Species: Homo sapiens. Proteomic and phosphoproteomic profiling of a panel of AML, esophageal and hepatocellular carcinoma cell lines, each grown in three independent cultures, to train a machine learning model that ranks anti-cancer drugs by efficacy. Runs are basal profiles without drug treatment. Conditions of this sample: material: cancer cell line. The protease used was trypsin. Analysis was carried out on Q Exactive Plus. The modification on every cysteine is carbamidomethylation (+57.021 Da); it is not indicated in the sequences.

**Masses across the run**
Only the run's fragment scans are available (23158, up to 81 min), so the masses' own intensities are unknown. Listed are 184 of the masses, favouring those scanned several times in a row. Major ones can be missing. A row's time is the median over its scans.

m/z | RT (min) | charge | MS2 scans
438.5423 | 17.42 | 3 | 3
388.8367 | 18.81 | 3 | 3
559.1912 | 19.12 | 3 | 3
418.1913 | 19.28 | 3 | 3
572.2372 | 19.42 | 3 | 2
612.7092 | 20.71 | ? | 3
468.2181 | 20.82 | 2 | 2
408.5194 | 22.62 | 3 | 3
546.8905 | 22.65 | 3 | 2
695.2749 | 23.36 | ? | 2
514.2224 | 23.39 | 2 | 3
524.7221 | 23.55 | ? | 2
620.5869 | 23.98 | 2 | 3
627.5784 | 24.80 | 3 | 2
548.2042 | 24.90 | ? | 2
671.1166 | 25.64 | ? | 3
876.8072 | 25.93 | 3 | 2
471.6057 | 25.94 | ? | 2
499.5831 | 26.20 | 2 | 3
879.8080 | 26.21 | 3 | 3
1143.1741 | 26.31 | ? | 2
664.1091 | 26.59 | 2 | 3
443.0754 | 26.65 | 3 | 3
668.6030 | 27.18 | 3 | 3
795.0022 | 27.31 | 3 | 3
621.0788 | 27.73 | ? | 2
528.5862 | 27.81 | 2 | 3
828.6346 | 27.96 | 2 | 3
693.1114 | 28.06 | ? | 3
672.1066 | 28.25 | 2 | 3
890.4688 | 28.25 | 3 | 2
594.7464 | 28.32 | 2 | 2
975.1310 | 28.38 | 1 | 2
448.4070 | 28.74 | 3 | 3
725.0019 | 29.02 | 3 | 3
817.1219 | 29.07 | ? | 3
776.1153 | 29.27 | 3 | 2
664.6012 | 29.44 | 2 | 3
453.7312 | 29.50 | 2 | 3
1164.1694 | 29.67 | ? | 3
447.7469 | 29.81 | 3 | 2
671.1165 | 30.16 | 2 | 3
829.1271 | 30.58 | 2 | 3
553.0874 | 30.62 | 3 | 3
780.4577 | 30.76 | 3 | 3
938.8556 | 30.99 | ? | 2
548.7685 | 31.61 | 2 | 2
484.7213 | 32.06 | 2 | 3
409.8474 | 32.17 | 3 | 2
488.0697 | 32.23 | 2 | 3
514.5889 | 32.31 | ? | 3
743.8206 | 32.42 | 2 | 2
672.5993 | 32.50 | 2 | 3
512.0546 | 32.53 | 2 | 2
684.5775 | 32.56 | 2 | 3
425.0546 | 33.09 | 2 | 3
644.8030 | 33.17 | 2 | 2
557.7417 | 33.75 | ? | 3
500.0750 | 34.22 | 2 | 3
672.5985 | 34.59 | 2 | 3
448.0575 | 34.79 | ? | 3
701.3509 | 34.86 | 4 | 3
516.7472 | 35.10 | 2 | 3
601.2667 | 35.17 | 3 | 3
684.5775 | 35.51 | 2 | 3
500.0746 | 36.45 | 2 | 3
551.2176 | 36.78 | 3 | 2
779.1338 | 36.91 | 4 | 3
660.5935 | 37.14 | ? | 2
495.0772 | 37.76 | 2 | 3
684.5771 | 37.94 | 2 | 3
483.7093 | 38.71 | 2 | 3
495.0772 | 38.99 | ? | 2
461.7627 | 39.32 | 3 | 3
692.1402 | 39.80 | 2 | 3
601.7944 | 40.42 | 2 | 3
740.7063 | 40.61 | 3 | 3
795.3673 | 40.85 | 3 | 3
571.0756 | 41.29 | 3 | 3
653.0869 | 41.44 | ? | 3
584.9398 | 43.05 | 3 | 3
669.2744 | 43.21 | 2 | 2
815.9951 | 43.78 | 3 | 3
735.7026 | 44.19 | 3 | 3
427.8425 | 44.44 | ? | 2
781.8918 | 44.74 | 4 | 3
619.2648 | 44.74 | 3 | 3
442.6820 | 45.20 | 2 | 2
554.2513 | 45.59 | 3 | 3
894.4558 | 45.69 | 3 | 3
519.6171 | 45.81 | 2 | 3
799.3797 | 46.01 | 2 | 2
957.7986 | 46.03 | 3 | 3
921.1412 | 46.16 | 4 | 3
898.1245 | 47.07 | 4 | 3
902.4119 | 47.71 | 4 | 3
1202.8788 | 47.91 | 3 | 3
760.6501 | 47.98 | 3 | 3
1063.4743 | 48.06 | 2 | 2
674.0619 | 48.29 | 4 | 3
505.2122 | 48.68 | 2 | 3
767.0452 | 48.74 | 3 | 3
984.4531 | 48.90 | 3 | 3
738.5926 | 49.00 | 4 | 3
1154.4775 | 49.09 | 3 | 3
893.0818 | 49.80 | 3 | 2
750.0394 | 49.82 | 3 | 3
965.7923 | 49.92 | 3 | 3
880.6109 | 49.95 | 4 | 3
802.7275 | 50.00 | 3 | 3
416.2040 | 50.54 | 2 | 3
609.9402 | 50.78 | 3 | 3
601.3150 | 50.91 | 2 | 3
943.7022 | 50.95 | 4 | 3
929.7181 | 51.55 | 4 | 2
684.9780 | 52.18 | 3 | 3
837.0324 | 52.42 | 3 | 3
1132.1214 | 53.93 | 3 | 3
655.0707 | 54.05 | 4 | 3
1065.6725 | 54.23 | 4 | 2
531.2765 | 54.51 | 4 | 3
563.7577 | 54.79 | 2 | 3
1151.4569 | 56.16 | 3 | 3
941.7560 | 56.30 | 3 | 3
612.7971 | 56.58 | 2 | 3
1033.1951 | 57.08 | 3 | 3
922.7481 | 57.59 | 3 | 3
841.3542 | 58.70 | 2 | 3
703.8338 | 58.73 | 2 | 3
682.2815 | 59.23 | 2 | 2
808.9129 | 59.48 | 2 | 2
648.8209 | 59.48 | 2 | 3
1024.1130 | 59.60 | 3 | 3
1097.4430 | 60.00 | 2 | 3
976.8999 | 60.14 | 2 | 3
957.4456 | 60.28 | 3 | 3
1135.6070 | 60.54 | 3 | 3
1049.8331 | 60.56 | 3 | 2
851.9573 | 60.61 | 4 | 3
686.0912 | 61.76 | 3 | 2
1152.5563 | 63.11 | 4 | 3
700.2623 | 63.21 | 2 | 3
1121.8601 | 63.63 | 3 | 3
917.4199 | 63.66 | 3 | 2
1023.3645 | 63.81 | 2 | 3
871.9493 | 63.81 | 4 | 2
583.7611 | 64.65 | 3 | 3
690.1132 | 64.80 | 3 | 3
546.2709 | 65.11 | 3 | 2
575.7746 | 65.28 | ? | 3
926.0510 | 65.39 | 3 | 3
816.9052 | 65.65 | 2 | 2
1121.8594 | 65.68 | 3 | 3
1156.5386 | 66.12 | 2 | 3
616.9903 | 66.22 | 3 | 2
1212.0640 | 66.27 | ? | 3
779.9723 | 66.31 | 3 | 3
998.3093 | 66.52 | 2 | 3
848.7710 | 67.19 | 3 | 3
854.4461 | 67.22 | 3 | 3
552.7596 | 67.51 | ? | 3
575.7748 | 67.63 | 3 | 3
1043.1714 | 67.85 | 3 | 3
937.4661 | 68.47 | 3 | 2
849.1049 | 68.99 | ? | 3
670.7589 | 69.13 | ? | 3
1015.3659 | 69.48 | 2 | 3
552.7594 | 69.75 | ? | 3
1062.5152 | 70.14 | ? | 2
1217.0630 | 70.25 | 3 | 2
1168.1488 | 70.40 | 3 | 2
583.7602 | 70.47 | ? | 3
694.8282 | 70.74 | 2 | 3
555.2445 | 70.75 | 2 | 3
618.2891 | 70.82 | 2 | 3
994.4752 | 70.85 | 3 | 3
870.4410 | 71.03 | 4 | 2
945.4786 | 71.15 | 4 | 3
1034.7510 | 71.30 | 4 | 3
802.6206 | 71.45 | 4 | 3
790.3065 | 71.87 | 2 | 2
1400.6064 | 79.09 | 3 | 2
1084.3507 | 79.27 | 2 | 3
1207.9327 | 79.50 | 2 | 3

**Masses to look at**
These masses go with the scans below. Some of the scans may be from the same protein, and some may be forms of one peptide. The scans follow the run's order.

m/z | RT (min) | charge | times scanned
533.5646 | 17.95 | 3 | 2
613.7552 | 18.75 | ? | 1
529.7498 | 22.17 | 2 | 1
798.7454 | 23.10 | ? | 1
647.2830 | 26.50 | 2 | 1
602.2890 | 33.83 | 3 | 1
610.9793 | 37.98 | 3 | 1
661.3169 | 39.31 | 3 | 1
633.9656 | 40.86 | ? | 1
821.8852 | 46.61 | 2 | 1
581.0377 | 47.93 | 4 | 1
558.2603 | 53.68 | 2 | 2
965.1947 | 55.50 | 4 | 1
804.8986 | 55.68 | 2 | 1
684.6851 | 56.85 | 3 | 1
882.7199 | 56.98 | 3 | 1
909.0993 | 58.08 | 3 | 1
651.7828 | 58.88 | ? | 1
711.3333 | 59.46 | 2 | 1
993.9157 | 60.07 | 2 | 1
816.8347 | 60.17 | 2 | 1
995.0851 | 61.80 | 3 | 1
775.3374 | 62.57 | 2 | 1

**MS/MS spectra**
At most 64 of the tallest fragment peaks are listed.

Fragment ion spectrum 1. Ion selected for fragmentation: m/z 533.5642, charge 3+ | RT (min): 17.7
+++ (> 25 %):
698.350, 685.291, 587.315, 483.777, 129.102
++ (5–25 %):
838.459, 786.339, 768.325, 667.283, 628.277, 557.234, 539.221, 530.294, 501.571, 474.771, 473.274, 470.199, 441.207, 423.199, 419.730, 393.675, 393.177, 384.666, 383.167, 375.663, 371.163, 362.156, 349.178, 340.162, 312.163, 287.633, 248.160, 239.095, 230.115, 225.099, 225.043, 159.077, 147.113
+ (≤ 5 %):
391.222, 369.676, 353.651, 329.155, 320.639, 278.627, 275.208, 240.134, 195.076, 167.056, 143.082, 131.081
Sequence: ASSHSSQTQGGGS[+79.9663]VTK (95%)
From: Prelamin-A/C (LMNA, P02545)
Assignments: 129.102 -> y1-H2O, 131.081 -> a2, 147.113 -> y1, 159.077 -> b2, 225.099 -> int SH, 230.115 -> int QT, 248.160 -> y2, 383.167 -> b4, 384.666 -> b8-H2O++, 393.675 -> b8++, 470.199 -> b5, 473.274 -> y5-H3PO4, 530.294 -> y6-H3PO4, 539.221 -> b6-H2O, 557.234 -> b6, 587.315 -> y7-H3PO4, 628.277 -> y6, 667.283 -> b7-H2O, 685.291 -> b7, 768.325 -> b8-H2O, 786.339 -> b8

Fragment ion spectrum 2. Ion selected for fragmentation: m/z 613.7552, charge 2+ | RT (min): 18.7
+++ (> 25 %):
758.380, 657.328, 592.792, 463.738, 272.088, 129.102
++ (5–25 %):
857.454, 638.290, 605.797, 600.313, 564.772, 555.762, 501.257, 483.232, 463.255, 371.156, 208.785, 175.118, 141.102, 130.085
Sequence: SDS[+79.9663]VTGHTSQK (85%); else S[+79.9663]DSVTGHTSQK (10%)
These differ only in where the modification sits.
From: Dual E2 ubiquitin-conjugating enzyme/E3 ubiquitin-protein ligase BIRC6 (BIRC6, Q9NR09)
Assignments (top candidate): 129.102 -> y1-H2O, 130.085 -> y1-NH3, 272.088 -> b3-H3PO4, 371.156 -> b4-H3PO4, 463.255 -> y4, 463.738 -> y9-H3PO4++, 564.772 -> precursor-H3PO4++, 600.313 -> y5, 657.328 -> y6, 758.380 -> y7, 857.454 -> y8

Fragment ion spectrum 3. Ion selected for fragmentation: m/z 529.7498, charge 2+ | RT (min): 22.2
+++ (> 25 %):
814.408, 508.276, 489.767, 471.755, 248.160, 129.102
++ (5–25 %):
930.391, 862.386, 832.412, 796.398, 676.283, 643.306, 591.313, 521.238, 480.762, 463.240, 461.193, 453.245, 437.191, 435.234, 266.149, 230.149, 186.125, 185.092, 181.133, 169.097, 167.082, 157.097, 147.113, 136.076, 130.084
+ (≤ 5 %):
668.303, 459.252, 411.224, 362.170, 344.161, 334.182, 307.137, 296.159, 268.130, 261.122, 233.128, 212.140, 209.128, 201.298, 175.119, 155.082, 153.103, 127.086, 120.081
Sequence: KGPST[+79.9663]PYTK (95%)
From: SWI/SNF complex subunit SMARCC2 (SMARCC2, Q8TAQ2)
Assignments: 127.086 -> int GP-CO, 129.102 -> y1-H2O, 136.076 -> Imm-Y, 147.113 -> y1, 155.082 -> int GP, 157.097 -> int PS-CO, 167.082 -> int PS-H2O, 169.097 -> b2-NH3, 185.092 -> int PS, 186.125 -> b2, 230.149 -> y2-H2O, 233.128 -> int PY-CO, 248.160 -> y2, 261.122 -> int PY, 266.149 -> b3-NH3, 296.159 -> y5-H3PO4++, 344.161 -> int PYT-H2O, 362.170 -> int PYT, 411.224 -> y3, 437.191 -> y7++, 453.245 -> b5-H3PO4, 480.762 -> precursor-H3PO4++, 508.276 -> y4, 521.238 -> precursor-NH3++, 591.313 -> y5-H3PO4, 814.408 -> b8-H3PO4, 832.412 -> y8-H3PO4, 930.391 -> y8

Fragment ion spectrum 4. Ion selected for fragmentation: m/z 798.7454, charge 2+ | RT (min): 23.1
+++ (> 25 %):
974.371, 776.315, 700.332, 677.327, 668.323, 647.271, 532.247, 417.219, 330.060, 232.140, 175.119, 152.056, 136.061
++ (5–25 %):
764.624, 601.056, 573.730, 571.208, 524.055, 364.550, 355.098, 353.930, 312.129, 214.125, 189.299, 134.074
Sequence: AGNS[+79.9663]DS[+79.9663]EEDDANGR (99%)
From: WASH complex subunit 2A (WASHC2A, Q641Q2) (or a close relative)
Assignments: 175.119 -> y1, 232.140 -> y2, 312.129 -> b4-H3PO4, 417.219 -> y4, 532.247 -> y5, 647.271 -> y6, 776.315 -> y7, 974.371 -> y9-H3PO4

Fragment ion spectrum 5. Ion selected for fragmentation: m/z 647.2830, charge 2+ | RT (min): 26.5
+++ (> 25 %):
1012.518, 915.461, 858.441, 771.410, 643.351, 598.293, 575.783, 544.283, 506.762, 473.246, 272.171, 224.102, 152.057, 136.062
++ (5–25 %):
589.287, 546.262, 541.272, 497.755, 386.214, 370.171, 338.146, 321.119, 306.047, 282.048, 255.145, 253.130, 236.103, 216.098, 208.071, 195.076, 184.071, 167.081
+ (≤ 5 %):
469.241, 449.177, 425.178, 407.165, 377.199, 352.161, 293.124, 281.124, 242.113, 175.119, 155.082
Sequence: NS[+79.9663]PGSQVASNPR (99%)
From: 5'-3' exoribonuclease 2 (XRN2, Q9H0D6)
Assignments: 155.082 -> int PG, 175.119 -> y1, 184.071 -> b2-H3PO4, 216.098 -> int SQ, 224.102 -> int PGS-H2O, 242.113 -> int PGS, 255.145 -> y2-NH3, 272.171 -> y2, 281.124 -> b3-H3PO4, 282.048 -> b2, 338.146 -> b4-H3PO4, 370.171 -> int PGSQ, 377.199 -> y7-H2O++, 386.214 -> y3, 425.178 -> b5-H3PO4, 469.241 -> int PGSQV, 473.246 -> y4, 497.755 -> y10-H2O++, 506.762 -> y10++, 541.272 -> y11-H3PO4++, 544.283 -> y5, 598.293 -> precursor-H3PO4++, 643.351 -> y6, 771.410 -> y7, 858.441 -> y8, 915.461 -> y9, 1012.518 -> y10

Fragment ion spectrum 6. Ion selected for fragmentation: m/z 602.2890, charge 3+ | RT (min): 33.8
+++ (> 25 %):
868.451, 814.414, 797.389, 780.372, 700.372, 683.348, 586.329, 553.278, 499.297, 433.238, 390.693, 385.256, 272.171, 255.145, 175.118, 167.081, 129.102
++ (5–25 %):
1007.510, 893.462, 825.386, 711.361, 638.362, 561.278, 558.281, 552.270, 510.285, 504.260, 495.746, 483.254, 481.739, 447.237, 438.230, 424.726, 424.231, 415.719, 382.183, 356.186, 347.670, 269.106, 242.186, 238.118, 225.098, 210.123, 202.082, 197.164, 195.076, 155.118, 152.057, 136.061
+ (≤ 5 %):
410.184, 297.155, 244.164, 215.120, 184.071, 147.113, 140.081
Sequence: KLMHSNS[+79.9663]LNNSNIPR (65%); else KLMHS[+79.9663]NSLNNSNIPR (30%)
These differ only in where the modification sits.
From: 3',5'-cyclic-AMP phosphodiesterase 4A (PDE4A, P27815)
Assignments (top candidate): 175.118 -> y1, 184.071 -> int SN-H2O, 202.082 -> int SN, 225.098 -> int HS, 242.186 -> b2, 255.145 -> y2-NH3, 269.106 -> int MH, 272.171 -> y2, 347.670 -> b6-NH3++, 356.186 -> b6++, 385.256 -> y3, 390.693 -> b7-H3PO4++, 447.237 -> b8-H3PO4++, 499.297 -> y4, 504.260 -> b9-H3PO4++, 510.285 -> b4, 561.278 -> b10-H3PO4++, 586.329 -> y5, 683.348 -> y6-NH3, 700.372 -> y6, 711.361 -> b6, 797.389 -> y7-NH3, 814.414 -> y7, 893.462 -> b8-H3PO4, 1007.510 -> b9-H3PO4

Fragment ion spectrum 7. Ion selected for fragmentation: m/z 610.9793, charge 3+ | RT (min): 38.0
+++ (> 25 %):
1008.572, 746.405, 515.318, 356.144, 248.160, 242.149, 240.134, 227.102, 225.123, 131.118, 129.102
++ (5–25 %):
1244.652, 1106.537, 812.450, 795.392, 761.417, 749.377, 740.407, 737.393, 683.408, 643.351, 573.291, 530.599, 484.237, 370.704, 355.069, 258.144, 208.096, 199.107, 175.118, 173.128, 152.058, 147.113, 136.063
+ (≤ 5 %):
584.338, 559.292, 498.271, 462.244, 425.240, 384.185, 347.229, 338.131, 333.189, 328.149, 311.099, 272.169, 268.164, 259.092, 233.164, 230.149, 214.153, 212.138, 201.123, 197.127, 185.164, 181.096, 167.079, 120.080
Sequence: IQPEEKPVEVS[+79.9663]PAVTK (99%)
From: Spartin (SPART, Q8N0X7)
Assignments: 129.102 -> y1-H2O, 147.113 -> y1, 197.127 -> int PV, 199.107 -> int PE-CO, 201.123 -> y4-NH3++, 214.153 -> a2, 225.123 -> b2-NH3, 227.102 -> int PE, 230.149 -> y2-H2O, 240.134 -> int EK-H2O, 242.149 -> b2, 248.160 -> y2, 258.144 -> int EK, 259.092 -> int EE, 268.164 -> int PAV, 347.229 -> y3, 356.144 -> int PEE, 425.240 -> int PVEV, 484.237 -> int PEEK, 515.318 -> y5, 530.599 -> y14+++, 584.338 -> y6-H3PO4, 683.408 -> y7-H3PO4, 746.405 -> y14-H3PO4++, 795.392 -> y14++, 812.450 -> y8-H3PO4, 1008.572 -> y10-H3PO4, 1106.537 -> y10

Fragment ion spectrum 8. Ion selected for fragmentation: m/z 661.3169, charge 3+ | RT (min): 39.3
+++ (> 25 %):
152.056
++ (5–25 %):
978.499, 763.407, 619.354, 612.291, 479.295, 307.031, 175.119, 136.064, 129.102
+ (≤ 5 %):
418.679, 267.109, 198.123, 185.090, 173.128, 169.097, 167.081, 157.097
Sequence: KS[+79.9663]PLAQDSPSQGSPALYR (75%); else KSPLAQDS[+79.9663]PSQGSPALYR (10%)
These differ only in where the modification sits.
From: Cell division cycle-associated protein 2 (CDCA2, Q69YH5)
Assignments (top candidate): 175.119 -> y1, 198.123 -> b2-H3PO4, 479.295 -> b5-H3PO4, 619.354 -> y5, 763.407 -> y7, 978.499 -> y9

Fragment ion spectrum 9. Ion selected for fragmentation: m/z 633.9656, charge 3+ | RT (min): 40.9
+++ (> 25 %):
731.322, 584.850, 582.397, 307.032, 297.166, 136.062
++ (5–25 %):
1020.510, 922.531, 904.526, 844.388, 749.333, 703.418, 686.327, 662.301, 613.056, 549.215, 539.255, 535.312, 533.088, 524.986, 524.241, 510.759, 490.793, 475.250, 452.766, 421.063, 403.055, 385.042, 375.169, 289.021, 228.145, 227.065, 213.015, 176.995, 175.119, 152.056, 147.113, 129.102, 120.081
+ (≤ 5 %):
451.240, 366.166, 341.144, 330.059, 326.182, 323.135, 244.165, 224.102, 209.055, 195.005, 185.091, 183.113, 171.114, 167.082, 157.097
Sequence: RAS[+79.9663]PGLSMPSSS[+79.9663]PPIKK (75%); else RAS[+79.9663]PGLSMPSS[+79.9663]SPPIKK (15%); else RAS[+79.9663]PGLSMPS[+79.9663]SSPPIKK (5%)
These differ only in where the modification sits.
From: Krueppel-like factor 3 (KLF3, P57682)
Assignments (top candidate): 129.102 -> y1-H2O, 147.113 -> y1, 228.145 -> b2, 297.166 -> b3-H3PO4, 326.182 -> b7-H3PO4++, 366.166 -> b7-H2O++, 375.169 -> b7++, 451.240 -> b5-H3PO4, 510.759 -> y9++, 549.215 -> b5, 582.397 -> y5, 662.301 -> b6, 731.322 -> b7-H2O, 749.333 -> b7, 922.531 -> y9-H3PO4, 1020.510 -> y9

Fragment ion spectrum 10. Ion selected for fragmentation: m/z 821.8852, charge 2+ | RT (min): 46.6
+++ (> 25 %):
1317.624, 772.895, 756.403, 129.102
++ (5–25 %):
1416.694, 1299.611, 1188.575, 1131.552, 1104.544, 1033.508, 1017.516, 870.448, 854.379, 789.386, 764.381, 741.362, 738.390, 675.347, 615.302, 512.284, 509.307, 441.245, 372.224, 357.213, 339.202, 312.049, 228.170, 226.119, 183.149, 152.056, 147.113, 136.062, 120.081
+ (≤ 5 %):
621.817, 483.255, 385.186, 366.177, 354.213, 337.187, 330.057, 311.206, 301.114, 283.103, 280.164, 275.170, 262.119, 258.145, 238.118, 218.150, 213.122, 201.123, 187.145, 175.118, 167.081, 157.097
Sequence: KVEGNFNPFAS[+79.9663]PQK (99%)
From: Protein ILRUN (ILRUN, Q9H6K1)
Assignments: 120.081 -> Imm-F, 129.102 -> y1-H2O, 147.113 -> y1, 226.119 -> int PQ, 228.170 -> b2, 258.145 -> y2-NH3, 262.119 -> int NF, 275.170 -> y2, 283.103 -> int EGN-H2O, 301.114 -> int EGN, 339.202 -> b3-H2O, 354.213 -> y3-H2O, 357.213 -> b3, 372.224 -> y3, 441.245 -> y4-H3PO4, 512.284 -> y5-H3PO4, 675.347 -> b6, 756.403 -> y7-H3PO4, 772.895 -> precursor-H3PO4++, 789.386 -> b7, 854.379 -> y7, 870.448 -> y8-H3PO4, 1017.516 -> y9-H3PO4, 1033.508 -> b9, 1104.544 -> b10, 1131.552 -> y10-H3PO4, 1188.575 -> y11-H3PO4, 1317.624 -> y12-H3PO4, 1416.694 -> y13-H3PO4

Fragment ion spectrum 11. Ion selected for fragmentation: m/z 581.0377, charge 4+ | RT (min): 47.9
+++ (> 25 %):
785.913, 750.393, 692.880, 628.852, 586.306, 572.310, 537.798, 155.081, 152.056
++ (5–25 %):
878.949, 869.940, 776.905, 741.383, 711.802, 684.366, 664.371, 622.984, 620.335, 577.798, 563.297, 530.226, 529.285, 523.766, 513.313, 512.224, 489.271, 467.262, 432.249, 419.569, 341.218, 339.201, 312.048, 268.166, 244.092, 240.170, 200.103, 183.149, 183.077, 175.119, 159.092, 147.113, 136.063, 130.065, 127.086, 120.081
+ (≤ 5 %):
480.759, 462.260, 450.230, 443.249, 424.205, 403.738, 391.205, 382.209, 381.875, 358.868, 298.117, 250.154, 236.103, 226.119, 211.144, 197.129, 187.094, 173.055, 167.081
Sequence: GPIAQWADGAIS[+79.9663]PNGHRPQLR (99%)
From: WASH complex subunit 2A (WASHC2A, Q641Q2) (or a close relative)
Assignments: 127.086 -> a2, 155.081 -> b2, 159.092 -> Imm-W, 173.055 -> int DG, 175.119 -> y1, 183.149 -> int PI-CO, 200.103 -> int AQ, 211.144 -> int PI, 226.119 -> int PQ, 240.170 -> a3, 244.092 -> int ADG, 250.154 -> b3-H2O, 268.166 -> b3, 339.201 -> b4, 358.868 -> y9+++, 403.738 -> y6++, 432.249 -> y7++, 450.230 -> b5-NH3, 467.262 -> b5, 480.759 -> y8-NH3++, 489.271 -> y8++, 513.313 -> y4, 529.285 -> y9-NH3++, 537.798 -> y9++, 572.310 -> y10-H3PO4++, 628.852 -> y11-H3PO4++, 664.371 -> y12-H3PO4++, 692.880 -> y13-H3PO4++, 750.393 -> y14-H3PO4++, 785.913 -> y15-H3PO4++, 878.949 -> y16-H3PO4++

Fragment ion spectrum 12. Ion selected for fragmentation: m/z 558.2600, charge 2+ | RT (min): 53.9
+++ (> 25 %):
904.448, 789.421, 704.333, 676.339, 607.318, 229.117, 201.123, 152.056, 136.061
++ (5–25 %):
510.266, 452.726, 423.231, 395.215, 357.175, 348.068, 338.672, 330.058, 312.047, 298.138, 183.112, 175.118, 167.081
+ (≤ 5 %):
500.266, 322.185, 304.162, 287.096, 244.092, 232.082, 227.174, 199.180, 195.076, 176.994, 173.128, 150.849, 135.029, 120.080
Sequence: IDIS[+79.9663]PSTFR (99%)
From: Thyroid hormone receptor-associated protein 3 (THRAP3, Q9Y2W1)
Assignments: 120.080 -> Imm-F, 175.118 -> y1, 201.123 -> a2, 229.117 -> b2, 304.162 -> y5++, 322.185 -> y2, 338.672 -> y6-H3PO4++, 395.215 -> y7-H3PO4++, 423.231 -> y3, 452.726 -> y8-H3PO4++, 510.266 -> y4, 607.318 -> y5, 676.339 -> y6-H3PO4, 789.421 -> y7-H3PO4, 904.448 -> y8-H3PO4

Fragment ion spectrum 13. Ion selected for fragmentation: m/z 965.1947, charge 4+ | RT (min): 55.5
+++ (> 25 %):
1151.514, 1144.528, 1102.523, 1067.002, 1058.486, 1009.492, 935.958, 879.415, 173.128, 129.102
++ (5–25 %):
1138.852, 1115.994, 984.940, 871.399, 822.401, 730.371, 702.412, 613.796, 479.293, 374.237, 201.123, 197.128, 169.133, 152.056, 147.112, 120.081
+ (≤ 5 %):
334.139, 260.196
Sequence: TVKPVENKDDDDSIADFLNS[+79.9663]DEEEDRVSLQNLK (90%)
From: Zinc finger HIT domain-containing protein 3 (ZNHIT3, Q15649)
Assignments: 120.081 -> Imm-F, 129.102 -> y1-H2O, 147.112 -> y1, 169.133 -> int PV-CO, 173.128 -> a2, 197.128 -> int PV, 201.123 -> b2, 260.196 -> y2, 334.139 -> int ADF, 374.237 -> y3, 479.293 -> y8++, 702.412 -> y6, 730.371 -> y12++, 822.401 -> y14-H3PO4++, 879.415 -> y15-H3PO4++, 935.958 -> y16-H3PO4++, 984.940 -> y16++, 1009.492 -> y17-H3PO4++, 1058.486 -> y17++, 1067.002 -> y18-H3PO4++, 1102.523 -> y19-H3PO4++, 1115.994 -> y18++, 1151.514 -> y19++

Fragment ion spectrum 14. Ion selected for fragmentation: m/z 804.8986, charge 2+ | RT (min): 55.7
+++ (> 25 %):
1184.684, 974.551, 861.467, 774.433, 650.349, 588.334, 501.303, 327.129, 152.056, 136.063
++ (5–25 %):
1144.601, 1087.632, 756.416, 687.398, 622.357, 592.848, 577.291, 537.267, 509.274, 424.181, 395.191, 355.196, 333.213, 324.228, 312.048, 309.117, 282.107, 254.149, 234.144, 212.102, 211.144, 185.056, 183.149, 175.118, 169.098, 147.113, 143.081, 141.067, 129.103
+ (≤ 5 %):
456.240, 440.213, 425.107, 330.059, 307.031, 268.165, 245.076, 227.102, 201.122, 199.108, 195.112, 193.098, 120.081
Sequence: AAS[+79.9663]DPLLSSVSPAVSK (99%)
From: Transcription factor E3 (TFE3, P19532)
Assignments: 129.103 -> y1-H2O, 143.081 -> b2, 147.113 -> y1, 169.098 -> int PA, 183.149 -> int PL-CO, 201.122 -> int LS, 211.144 -> int PL, 212.102 -> b3-H3PO4, 234.144 -> y2, 268.165 -> int PAV, 324.228 -> int PLL, 327.129 -> b4-H3PO4, 333.213 -> y3, 355.196 -> int VSPA, 424.181 -> b5-H3PO4, 425.107 -> b4, 501.303 -> y5, 537.267 -> b6-H3PO4, 588.334 -> y6, 592.848 -> y12++, 687.398 -> y7, 774.433 -> y8, 861.467 -> y9, 974.551 -> y10, 1087.632 -> y11, 1184.684 -> y12

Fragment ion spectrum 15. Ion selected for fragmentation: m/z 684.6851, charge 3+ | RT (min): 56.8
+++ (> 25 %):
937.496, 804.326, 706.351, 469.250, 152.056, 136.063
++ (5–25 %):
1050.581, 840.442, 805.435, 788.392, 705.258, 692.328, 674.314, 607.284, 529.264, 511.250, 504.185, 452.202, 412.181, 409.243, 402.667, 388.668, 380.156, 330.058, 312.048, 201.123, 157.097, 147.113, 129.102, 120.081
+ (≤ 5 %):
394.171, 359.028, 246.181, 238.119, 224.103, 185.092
Sequence: PAS[+79.9663]PASNVVVLPSGSTVYVK (98%)
From: BRCA2-interacting transcriptional repressor EMSY (EMSY, Q7Z589)
Assignments: 129.102 -> y1-H2O, 147.113 -> y1, 157.097 -> int PS-CO, 185.092 -> int PS, 201.123 -> int TV, 238.119 -> b3-H3PO4, 246.181 -> y2, 409.243 -> y3, 469.250 -> y9++, 504.185 -> b5, 529.264 -> int PSGSTV, 607.284 -> b7-H3PO4, 705.258 -> b7, 706.351 -> b8-H3PO4, 804.326 -> b8, 840.442 -> y8, 937.496 -> y9, 1050.581 -> y10

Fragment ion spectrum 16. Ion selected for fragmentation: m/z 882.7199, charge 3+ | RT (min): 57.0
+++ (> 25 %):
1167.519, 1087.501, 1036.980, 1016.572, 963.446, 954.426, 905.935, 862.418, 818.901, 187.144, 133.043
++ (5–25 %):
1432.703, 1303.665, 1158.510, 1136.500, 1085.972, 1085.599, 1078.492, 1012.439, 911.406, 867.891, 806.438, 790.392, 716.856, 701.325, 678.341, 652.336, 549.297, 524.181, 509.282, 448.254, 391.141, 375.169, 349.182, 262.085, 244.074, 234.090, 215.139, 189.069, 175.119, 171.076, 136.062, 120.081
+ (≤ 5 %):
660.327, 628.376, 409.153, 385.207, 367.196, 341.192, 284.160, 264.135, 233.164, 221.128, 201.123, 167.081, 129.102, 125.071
Sequence: TICTFDSSGFESMS[+79.9663]PIKETVSSR (95%)
From: Cell division cycle-associated protein 2 (CDCA2, Q69YH5)
Assignments: 120.081 -> Imm-F, 133.043 -> Imm-C(cam), 175.119 -> y1, 187.144 -> a2, 201.123 -> int TV, 215.139 -> b2, 234.090 -> int CT-CO, 244.074 -> int CT-H2O, 262.085 -> int CT, 349.182 -> y3, 375.169 -> b3, 391.141 -> int CTF-H2O, 409.153 -> int CTF, 448.254 -> y4, 524.181 -> int CTFD, 549.297 -> y5, 652.336 -> y12-H3PO4++, 660.327 -> y6-H2O, 678.341 -> y6, 701.325 -> y12++, 716.856 -> y13-H3PO4++, 790.392 -> y14-H3PO4++, 806.438 -> y7, 818.901 -> y15-H3PO4++, 862.418 -> y16-H3PO4++, 867.891 -> y15++, 905.935 -> y17-H3PO4++, 911.406 -> y16++, 963.446 -> y18-H3PO4++, 1012.439 -> y18++, 1016.572 -> y9, 1036.980 -> y19-H3PO4++, 1085.599 -> y10-H3PO4, 1085.972 -> y19++, 1087.501 -> y20-H3PO4++, 1136.500 -> y20++, 1167.519 -> y21-H3PO4++, 1303.665 -> y12-H3PO4, 1432.703 -> y13-H3PO4

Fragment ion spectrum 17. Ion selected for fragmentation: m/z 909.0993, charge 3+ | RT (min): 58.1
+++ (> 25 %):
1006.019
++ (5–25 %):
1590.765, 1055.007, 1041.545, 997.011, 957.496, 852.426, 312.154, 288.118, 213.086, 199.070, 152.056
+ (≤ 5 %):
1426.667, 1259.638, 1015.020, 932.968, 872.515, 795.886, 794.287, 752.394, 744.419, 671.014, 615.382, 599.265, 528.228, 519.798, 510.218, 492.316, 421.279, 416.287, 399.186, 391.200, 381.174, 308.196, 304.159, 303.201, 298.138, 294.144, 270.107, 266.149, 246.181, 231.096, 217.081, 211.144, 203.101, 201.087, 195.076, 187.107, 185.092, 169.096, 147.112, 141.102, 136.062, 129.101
Sequence: ETVSEAPPLLFS[+79.9663]DEEEKEAQLGVK (99%)
From: WASH complex subunit 2A (WASHC2A, Q641Q2) (or a close relative)
Assignments: 129.101 -> y1-H2O, 141.102 -> int AP-CO, 147.112 -> y1, 169.096 -> int AP, 187.107 -> int VS, 199.070 -> int SE-H2O, 201.087 -> int EA, 203.101 -> a2, 211.144 -> int PL, 213.086 -> b2-H2O, 217.081 -> int SE, 231.096 -> b2, 246.181 -> y2, 266.149 -> int APP, 270.107 -> int SEA-H2O, 288.118 -> int SEA, 298.138 -> int EAP, 303.201 -> y3, 308.196 -> y6++, 312.154 -> b3-H2O, 399.186 -> b4-H2O, 416.287 -> y4, 421.279 -> int PPLL, 528.228 -> b5-H2O, 599.265 -> b6-H2O, 615.382 -> y6, 744.419 -> y7, 795.886 -> y14-H3PO4++, 852.426 -> y15-H3PO4++, 872.515 -> y8, 957.496 -> y17-H3PO4++, 1006.019 -> y18-H3PO4++, 1041.545 -> y19-H3PO4++, 1055.007 -> y18++, 1259.638 -> y11, 1590.765 -> y14-H3PO4

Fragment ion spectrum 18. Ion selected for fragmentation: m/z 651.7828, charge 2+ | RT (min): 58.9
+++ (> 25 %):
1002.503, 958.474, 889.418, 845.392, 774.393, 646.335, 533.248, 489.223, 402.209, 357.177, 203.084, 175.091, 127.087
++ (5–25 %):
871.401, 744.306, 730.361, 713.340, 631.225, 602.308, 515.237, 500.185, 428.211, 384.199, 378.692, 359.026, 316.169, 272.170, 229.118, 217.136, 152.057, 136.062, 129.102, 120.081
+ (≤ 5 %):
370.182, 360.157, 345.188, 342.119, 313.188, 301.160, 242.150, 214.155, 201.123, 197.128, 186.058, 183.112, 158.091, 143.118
Sequence: AMLDQLMGTS[+79.9663]R (85%); else AMLDQLMGT[+79.9663]SR (10%)
These differ only in where the modification sits.
From: Putative RNA-binding protein Luc7-like 2 (LUC7L2, Q9Y383)
Assignments (top candidate): 158.091 -> y1-NH3, 175.091 -> a2, 201.123 -> int LD-CO, 203.084 -> b2, 214.155 -> int QL-CO, 229.118 -> int LD, 242.150 -> int QL, 316.169 -> b3, 342.119 -> y2, 345.188 -> y3-H3PO4, 357.177 -> int LDQ, 360.157 -> int MLD, 402.209 -> y4-H3PO4, 500.185 -> y4, 533.248 -> y5-H3PO4, 631.225 -> y5, 646.335 -> y6-H3PO4, 744.306 -> y6, 774.393 -> y7-H3PO4, 889.418 -> y8-H3PO4, 1002.503 -> y9-H3PO4

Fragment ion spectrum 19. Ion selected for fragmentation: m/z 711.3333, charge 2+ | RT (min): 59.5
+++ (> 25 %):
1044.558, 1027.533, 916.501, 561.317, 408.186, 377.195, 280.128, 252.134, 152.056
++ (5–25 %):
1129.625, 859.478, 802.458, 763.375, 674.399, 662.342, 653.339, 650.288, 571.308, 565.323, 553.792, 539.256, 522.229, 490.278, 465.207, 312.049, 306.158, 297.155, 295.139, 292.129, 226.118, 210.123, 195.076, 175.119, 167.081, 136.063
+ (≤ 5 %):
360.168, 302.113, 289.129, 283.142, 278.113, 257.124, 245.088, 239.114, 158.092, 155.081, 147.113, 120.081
Sequence: [+42.0106]-AS[+79.9663]PQGGQIAIAMR (99%)
From: Polycomb group RING finger protein 1 (PCGF1, Q9BSM1)
Assignments: 158.092 -> y1-NH3, 175.119 -> y1, 226.118 -> int PQ, 280.128 -> b3-H3PO4, 283.142 -> int PQG, 289.129 -> y2-NH3, 306.158 -> y2, 360.168 -> y3-NH3, 377.195 -> y3, 408.186 -> b4-H3PO4, 465.207 -> b5-H3PO4, 490.278 -> y4, 522.229 -> b6-H3PO4, 561.317 -> y5, 571.308 -> y11++, 650.288 -> b7-H3PO4, 662.342 -> precursor-H3PO4++, 674.399 -> y6, 763.375 -> b8-H3PO4, 802.458 -> y7, 859.478 -> y8, 916.501 -> y9, 1027.533 -> y10-NH3, 1044.558 -> y10

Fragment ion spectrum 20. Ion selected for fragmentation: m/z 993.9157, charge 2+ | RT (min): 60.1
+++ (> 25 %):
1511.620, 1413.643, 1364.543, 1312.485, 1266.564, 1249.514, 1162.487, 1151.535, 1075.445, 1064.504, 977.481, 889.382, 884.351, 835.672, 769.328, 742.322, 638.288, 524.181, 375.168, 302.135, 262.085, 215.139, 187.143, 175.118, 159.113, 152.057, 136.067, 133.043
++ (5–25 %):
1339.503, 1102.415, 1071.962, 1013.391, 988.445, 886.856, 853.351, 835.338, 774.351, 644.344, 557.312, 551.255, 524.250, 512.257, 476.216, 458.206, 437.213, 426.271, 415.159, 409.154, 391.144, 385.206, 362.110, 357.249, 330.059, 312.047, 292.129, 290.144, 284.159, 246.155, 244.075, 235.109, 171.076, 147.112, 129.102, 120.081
Relative to scan 16, the neutral mass is about 659.32 Da lighter. The peaks in common include scan 16's b2 and b3. Moved by the same mass: scan 16's y7 to 147.112 (y1 here), y9 to 357.249 (y3 here).
Sequence: TICTFDSSGFESMS[+79.9663]PIK (99%)
From: Cell division cycle-associated protein 2 (CDCA2, Q69YH5)
Assignments: 120.081 -> Imm-F, 129.102 -> y1-H2O, 133.043 -> Imm-C(cam), 147.112 -> y1, 187.143 -> a2, 215.139 -> b2, 244.075 -> int CT-H2O, 262.085 -> int CT, 292.129 -> int SGF, 357.249 -> y3, 375.168 -> b3, 391.144 -> int CTF-H2O, 409.154 -> int CTF, 426.271 -> y4-H3PO4, 458.206 -> b4-H2O, 476.216 -> b4, 524.181 -> int CTFD, 524.250 -> y4, 557.312 -> y5-H3PO4, 644.344 -> y6-H3PO4, 742.322 -> y6, 853.351 -> y7-H2O, 886.856 -> y15++, 977.481 -> y9-H3PO4, 1064.504 -> y10-H3PO4, 1075.445 -> y9, 1151.535 -> y11-H3PO4, 1162.487 -> y10, 1249.514 -> y11, 1266.564 -> y12-H3PO4, 1364.543 -> y12, 1413.643 -> y13-H3PO4, 1511.620 -> y13

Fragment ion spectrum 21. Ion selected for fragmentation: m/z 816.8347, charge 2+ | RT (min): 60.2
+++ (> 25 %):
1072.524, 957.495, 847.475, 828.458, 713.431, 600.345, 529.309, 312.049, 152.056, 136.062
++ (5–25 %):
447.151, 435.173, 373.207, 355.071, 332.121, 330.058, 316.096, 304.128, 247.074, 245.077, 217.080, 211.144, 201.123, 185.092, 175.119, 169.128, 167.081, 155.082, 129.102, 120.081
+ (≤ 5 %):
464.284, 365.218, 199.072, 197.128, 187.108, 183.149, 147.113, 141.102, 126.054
Sequence: MDS[+79.9663]FDEDLARPSGL (99%)
From: Thyroid hormone receptor-associated protein 3 (THRAP3, Q9Y2W1)
Assignments: 120.081 -> Imm-F, 167.081 -> int PS-H2O, 185.092 -> int PS, 217.080 -> int DE-CO, 245.077 -> int DE, 247.074 -> b2, 316.096 -> b3-H3PO4, 373.207 -> y4, 529.309 -> y5, 600.345 -> y6, 713.431 -> y7, 828.458 -> y8, 957.495 -> y9, 1072.524 -> y10

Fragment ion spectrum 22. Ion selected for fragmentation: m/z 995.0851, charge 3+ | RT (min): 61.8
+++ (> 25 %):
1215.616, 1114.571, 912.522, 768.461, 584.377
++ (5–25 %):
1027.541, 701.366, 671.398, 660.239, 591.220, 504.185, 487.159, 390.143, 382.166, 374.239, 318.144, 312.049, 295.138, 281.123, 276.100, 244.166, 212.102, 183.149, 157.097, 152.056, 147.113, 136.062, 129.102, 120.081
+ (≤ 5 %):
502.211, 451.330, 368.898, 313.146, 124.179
Sequence: M[+15.9949]QNNSS[+79.9663]PSIS[+79.9663]PNTSFTSDGSPSPLGGIK (45%); else M[+15.9949]QNNSSPS[+79.9663]IS[+79.9663]PNTSFTSDGSPSPLGGIK (15%); else M[+15.9949]QNNSSPSIS[+79.9663]PNTS[+79.9663]FTSDGSPSPLGGIK (10%); else M[+15.9949]QNNSS[+79.9663]PS[+79.9663]ISPNTSFTSDGSPSPLGGIK (5%)
These differ only in where the modification sits.
From: 5'-3' exoribonuclease 2 (XRN2, Q9H0D6), if the peptide is right
Assignments (top candidate): 120.081 -> Imm-F, 129.102 -> y1-H2O, 147.113 -> y1, 212.102 -> b2-CH4SO, 244.166 -> y5++, 276.100 -> b2, 374.239 -> y4, 390.143 -> b3, 487.159 -> b4-NH3, 504.185 -> b4, 584.377 -> y6, 591.220 -> b5, 660.239 -> b6-H3PO4, 768.461 -> y8, 912.522 -> y10, 1027.541 -> y11, 1114.571 -> y12, 1215.616 -> y13

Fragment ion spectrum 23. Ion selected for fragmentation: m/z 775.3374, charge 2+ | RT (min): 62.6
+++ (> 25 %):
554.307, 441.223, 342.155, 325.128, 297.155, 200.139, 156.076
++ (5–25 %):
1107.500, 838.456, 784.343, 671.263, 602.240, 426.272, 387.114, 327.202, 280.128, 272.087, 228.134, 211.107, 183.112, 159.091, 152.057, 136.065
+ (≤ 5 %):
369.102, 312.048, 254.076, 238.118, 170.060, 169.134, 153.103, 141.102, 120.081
Sequence: NLS[+79.9663]SDDANVLVWH (80%); else NLSS[+79.9663]DDANVLVWH (15%)
These differ only in where the modification sits.
From: Ubiquitin/ISG15-conjugating enzyme E2 L6 (UBE2L6, O14933)
Assignments (top candidate): 156.076 -> y1, 159.091 -> Imm-W, 200.139 -> a2, 211.107 -> b2-NH3, 228.134 -> b2, 297.155 -> b3-H3PO4, 327.202 -> int NVL, 342.155 -> y2, 426.272 -> int NVLV, 441.223 -> y3, 554.307 -> y4, 838.456 -> y7

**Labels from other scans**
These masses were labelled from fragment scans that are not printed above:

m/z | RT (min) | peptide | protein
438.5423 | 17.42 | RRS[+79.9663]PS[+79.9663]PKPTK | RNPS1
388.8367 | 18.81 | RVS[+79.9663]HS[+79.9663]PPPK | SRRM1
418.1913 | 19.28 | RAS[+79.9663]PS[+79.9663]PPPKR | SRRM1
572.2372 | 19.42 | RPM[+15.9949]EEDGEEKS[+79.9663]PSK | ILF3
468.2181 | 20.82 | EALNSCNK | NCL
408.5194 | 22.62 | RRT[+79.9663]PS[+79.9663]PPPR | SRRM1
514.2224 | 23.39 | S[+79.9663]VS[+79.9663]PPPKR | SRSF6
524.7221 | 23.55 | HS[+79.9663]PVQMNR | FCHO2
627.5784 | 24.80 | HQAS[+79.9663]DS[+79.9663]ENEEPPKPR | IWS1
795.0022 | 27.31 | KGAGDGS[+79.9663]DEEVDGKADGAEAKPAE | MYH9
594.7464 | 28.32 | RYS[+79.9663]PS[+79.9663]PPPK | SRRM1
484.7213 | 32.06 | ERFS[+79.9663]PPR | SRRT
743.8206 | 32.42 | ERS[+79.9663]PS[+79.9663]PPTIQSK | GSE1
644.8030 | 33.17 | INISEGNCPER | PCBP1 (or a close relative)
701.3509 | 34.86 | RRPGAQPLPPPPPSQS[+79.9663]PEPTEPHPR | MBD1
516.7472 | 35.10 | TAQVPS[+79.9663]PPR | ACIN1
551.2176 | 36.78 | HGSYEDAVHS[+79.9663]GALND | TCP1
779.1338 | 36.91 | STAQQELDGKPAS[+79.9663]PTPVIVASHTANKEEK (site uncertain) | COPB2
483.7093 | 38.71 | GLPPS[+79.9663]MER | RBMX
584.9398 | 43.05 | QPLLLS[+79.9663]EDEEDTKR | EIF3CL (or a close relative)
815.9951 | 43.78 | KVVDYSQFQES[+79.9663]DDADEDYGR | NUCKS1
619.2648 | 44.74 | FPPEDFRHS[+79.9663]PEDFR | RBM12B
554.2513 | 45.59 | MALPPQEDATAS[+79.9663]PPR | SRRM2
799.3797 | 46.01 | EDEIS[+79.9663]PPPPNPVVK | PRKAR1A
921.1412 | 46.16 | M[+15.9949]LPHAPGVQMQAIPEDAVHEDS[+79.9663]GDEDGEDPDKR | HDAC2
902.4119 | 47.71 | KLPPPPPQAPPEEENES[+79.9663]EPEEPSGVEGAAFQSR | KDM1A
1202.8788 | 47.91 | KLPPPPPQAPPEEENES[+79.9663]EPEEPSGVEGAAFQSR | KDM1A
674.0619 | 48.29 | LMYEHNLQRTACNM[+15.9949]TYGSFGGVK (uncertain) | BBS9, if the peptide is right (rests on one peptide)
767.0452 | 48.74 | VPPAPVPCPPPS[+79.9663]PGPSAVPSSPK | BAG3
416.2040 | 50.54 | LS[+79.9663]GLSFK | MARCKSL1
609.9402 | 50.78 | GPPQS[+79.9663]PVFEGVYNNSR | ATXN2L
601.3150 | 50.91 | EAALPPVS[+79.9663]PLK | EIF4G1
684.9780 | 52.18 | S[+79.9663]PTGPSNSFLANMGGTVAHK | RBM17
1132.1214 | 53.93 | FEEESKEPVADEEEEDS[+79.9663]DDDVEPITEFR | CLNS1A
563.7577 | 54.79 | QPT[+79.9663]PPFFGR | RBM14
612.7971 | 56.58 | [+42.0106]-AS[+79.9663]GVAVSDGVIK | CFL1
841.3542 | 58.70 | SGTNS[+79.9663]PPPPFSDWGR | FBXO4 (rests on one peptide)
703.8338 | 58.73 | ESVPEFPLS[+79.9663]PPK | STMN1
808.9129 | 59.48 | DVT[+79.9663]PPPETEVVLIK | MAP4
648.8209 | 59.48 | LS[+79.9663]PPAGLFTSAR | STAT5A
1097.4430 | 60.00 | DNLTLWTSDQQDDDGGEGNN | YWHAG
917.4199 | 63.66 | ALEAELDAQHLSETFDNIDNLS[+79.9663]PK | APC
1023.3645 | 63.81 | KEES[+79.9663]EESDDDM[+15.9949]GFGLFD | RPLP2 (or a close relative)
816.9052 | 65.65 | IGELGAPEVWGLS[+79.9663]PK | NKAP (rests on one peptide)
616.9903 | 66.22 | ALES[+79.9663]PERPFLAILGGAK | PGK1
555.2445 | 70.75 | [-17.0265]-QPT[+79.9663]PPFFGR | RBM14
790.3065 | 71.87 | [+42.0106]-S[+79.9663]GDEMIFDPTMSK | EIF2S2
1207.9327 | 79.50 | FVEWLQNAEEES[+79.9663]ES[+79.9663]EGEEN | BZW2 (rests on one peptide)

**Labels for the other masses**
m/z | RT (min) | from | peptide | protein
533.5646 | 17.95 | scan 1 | ASSHSSQTQGGGS[+79.9663]VTK | LMNA
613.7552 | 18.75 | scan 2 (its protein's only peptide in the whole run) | SDS[+79.9663]VTGHTSQK (site uncertain) | BIRC6 (rests on one peptide)
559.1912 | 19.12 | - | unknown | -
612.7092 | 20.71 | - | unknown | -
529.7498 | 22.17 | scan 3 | KGPST[+79.9663]PYTK | SMARCC2
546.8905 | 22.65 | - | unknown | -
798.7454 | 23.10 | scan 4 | AGNS[+79.9663]DS[+79.9663]EEDDANGR | WASHC2A (or a close relative)
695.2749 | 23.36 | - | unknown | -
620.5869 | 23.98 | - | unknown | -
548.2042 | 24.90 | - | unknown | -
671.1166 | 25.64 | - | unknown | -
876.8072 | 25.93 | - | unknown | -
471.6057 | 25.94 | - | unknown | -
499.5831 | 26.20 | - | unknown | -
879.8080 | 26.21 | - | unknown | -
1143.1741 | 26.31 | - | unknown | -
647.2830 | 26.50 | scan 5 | NS[+79.9663]PGSQVASNPR | XRN2
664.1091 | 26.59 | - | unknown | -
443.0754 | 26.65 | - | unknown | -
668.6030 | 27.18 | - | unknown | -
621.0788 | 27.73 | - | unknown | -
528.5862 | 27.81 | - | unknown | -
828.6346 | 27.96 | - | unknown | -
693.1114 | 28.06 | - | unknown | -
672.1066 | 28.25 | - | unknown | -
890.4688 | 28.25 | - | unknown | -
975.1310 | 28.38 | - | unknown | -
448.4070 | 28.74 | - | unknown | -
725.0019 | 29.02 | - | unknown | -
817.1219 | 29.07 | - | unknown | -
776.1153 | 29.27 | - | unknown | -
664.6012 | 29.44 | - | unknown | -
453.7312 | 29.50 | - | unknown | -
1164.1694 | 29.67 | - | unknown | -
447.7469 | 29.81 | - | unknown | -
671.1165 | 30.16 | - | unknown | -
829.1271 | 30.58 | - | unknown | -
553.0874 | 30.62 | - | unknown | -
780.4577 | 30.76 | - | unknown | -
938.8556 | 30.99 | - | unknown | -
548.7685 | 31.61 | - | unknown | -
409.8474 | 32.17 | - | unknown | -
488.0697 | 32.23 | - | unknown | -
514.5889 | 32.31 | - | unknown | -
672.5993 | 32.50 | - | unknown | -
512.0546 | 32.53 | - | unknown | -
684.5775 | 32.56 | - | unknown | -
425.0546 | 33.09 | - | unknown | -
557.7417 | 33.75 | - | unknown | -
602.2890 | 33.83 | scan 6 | KLMHSNS[+79.9663]LNNSNIPR (site uncertain) | PDE4A
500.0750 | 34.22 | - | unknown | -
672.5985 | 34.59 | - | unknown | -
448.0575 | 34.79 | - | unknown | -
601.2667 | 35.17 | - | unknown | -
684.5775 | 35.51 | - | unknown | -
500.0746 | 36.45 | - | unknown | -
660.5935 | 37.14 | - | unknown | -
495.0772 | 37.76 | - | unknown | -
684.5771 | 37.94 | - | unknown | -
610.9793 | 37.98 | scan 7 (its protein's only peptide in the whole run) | IQPEEKPVEVS[+79.9663]PAVTK | SPART (rests on one peptide)
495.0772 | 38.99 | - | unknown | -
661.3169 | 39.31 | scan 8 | KS[+79.9663]PLAQDSPSQGSPALYR (site uncertain) | CDCA2
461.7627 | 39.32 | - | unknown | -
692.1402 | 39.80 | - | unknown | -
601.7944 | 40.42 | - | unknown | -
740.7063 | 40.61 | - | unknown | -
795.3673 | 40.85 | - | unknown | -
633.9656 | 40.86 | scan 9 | RAS[+79.9663]PGLSMPSSS[+79.9663]PPIKK (site uncertain) | KLF3
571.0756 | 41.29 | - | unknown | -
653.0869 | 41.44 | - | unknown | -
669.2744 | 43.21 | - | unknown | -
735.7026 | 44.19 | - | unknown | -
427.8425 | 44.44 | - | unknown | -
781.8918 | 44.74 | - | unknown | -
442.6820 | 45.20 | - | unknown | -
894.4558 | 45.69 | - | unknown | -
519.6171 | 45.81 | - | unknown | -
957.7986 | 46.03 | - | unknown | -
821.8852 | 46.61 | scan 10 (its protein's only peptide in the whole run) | KVEGNFNPFAS[+79.9663]PQK | ILRUN (rests on one peptide)
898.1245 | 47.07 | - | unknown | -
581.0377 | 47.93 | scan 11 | GPIAQWADGAIS[+79.9663]PNGHRPQLR | WASHC2A (or a close relative)
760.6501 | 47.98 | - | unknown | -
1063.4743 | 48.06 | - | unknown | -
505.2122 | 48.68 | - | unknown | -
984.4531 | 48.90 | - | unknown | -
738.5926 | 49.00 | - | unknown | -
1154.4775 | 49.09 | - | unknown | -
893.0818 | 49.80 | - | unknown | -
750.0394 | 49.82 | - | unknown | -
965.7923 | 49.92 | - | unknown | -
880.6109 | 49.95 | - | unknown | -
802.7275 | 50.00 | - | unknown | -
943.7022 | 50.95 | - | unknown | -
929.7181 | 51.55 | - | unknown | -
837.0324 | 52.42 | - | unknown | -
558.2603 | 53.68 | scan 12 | IDIS[+79.9663]PSTFR | THRAP3
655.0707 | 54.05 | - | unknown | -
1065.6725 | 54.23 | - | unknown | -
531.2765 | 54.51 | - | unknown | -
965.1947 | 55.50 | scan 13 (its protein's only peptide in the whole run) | TVKPVENKDDDDSIADFLNS[+79.9663]DEEEDRVSLQNLK | ZNHIT3 (rests on one peptide)
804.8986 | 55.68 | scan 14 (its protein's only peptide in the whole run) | AAS[+79.9663]DPLLSSVSPAVSK | TFE3 (rests on one peptide)
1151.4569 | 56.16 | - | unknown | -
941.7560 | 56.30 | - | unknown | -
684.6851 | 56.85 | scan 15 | PAS[+79.9663]PASNVVVLPSGSTVYVK | EMSY
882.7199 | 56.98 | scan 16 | TICTFDSSGFESMS[+79.9663]PIKETVSSR | CDCA2
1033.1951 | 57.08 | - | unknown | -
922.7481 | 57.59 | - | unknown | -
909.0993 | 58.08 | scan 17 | ETVSEAPPLLFS[+79.9663]DEEEKEAQLGVK | WASHC2A (or a close relative)
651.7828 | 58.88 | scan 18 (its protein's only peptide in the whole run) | AMLDQLMGTS[+79.9663]R (site uncertain) | LUC7L2 (rests on one peptide)
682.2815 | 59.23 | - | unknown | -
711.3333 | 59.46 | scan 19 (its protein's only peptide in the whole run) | [+42.0106]-AS[+79.9663]PQGGQIAIAMR | PCGF1 (rests on one peptide)
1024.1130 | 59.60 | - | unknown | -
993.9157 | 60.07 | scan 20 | TICTFDSSGFESMS[+79.9663]PIK | CDCA2
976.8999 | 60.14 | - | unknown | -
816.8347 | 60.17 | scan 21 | MDS[+79.9663]FDEDLARPSGL | THRAP3
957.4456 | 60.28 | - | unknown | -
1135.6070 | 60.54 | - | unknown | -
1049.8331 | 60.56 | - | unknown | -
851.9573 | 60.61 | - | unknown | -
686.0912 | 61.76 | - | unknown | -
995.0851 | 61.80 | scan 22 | M[+15.9949]QNNSS[+79.9663]PSIS[+79.9663]PNTSFTSDGSPSPLGGIK (only a guess) | XRN2, if the peptide is right
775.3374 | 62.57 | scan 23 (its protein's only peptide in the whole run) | NLS[+79.9663]SDDANVLVWH (site uncertain) | UBE2L6 (rests on one peptide)
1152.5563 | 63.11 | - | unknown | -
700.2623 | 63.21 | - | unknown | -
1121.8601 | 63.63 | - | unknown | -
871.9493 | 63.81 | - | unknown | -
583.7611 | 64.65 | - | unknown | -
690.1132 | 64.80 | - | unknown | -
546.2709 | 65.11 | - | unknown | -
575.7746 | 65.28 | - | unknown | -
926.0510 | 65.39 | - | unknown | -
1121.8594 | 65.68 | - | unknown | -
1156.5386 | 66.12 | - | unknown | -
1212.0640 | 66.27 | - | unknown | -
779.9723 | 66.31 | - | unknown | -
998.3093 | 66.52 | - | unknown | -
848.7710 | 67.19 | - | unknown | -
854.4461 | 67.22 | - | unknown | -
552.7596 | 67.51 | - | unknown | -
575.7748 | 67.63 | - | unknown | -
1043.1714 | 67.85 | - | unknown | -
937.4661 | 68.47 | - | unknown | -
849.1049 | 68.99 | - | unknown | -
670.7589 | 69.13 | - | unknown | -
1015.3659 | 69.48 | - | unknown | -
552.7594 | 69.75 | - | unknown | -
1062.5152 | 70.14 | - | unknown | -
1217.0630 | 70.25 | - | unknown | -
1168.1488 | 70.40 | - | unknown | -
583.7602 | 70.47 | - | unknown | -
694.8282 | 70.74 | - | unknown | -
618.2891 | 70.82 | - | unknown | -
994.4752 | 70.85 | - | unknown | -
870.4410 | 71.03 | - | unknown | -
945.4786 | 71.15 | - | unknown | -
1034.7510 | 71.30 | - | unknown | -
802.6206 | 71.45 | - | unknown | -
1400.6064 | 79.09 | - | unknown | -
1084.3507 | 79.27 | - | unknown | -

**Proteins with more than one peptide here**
- Scans 4, 11 and 17: 3 peptides of WASH complex subunit 2A (WASHC2A, Q641Q2). These scans cover residues 155-168, 717-740 and 1064-1084 of its 1341 residues. Each could also come from a close relative.
- Scans 8, 16 and 20: 3 peptides of Cell division cycle-associated protein 2 (CDCA2, Q69YH5). These scans cover residues 119-136 and 923-945 of its 1023 residues.
- Scans 12 and 21: 2 peptides of Thyroid hormone receptor-associated protein 3 (THRAP3, Q9Y2W1). These scans cover residues 573-586 and 679-687 of its 955 residues.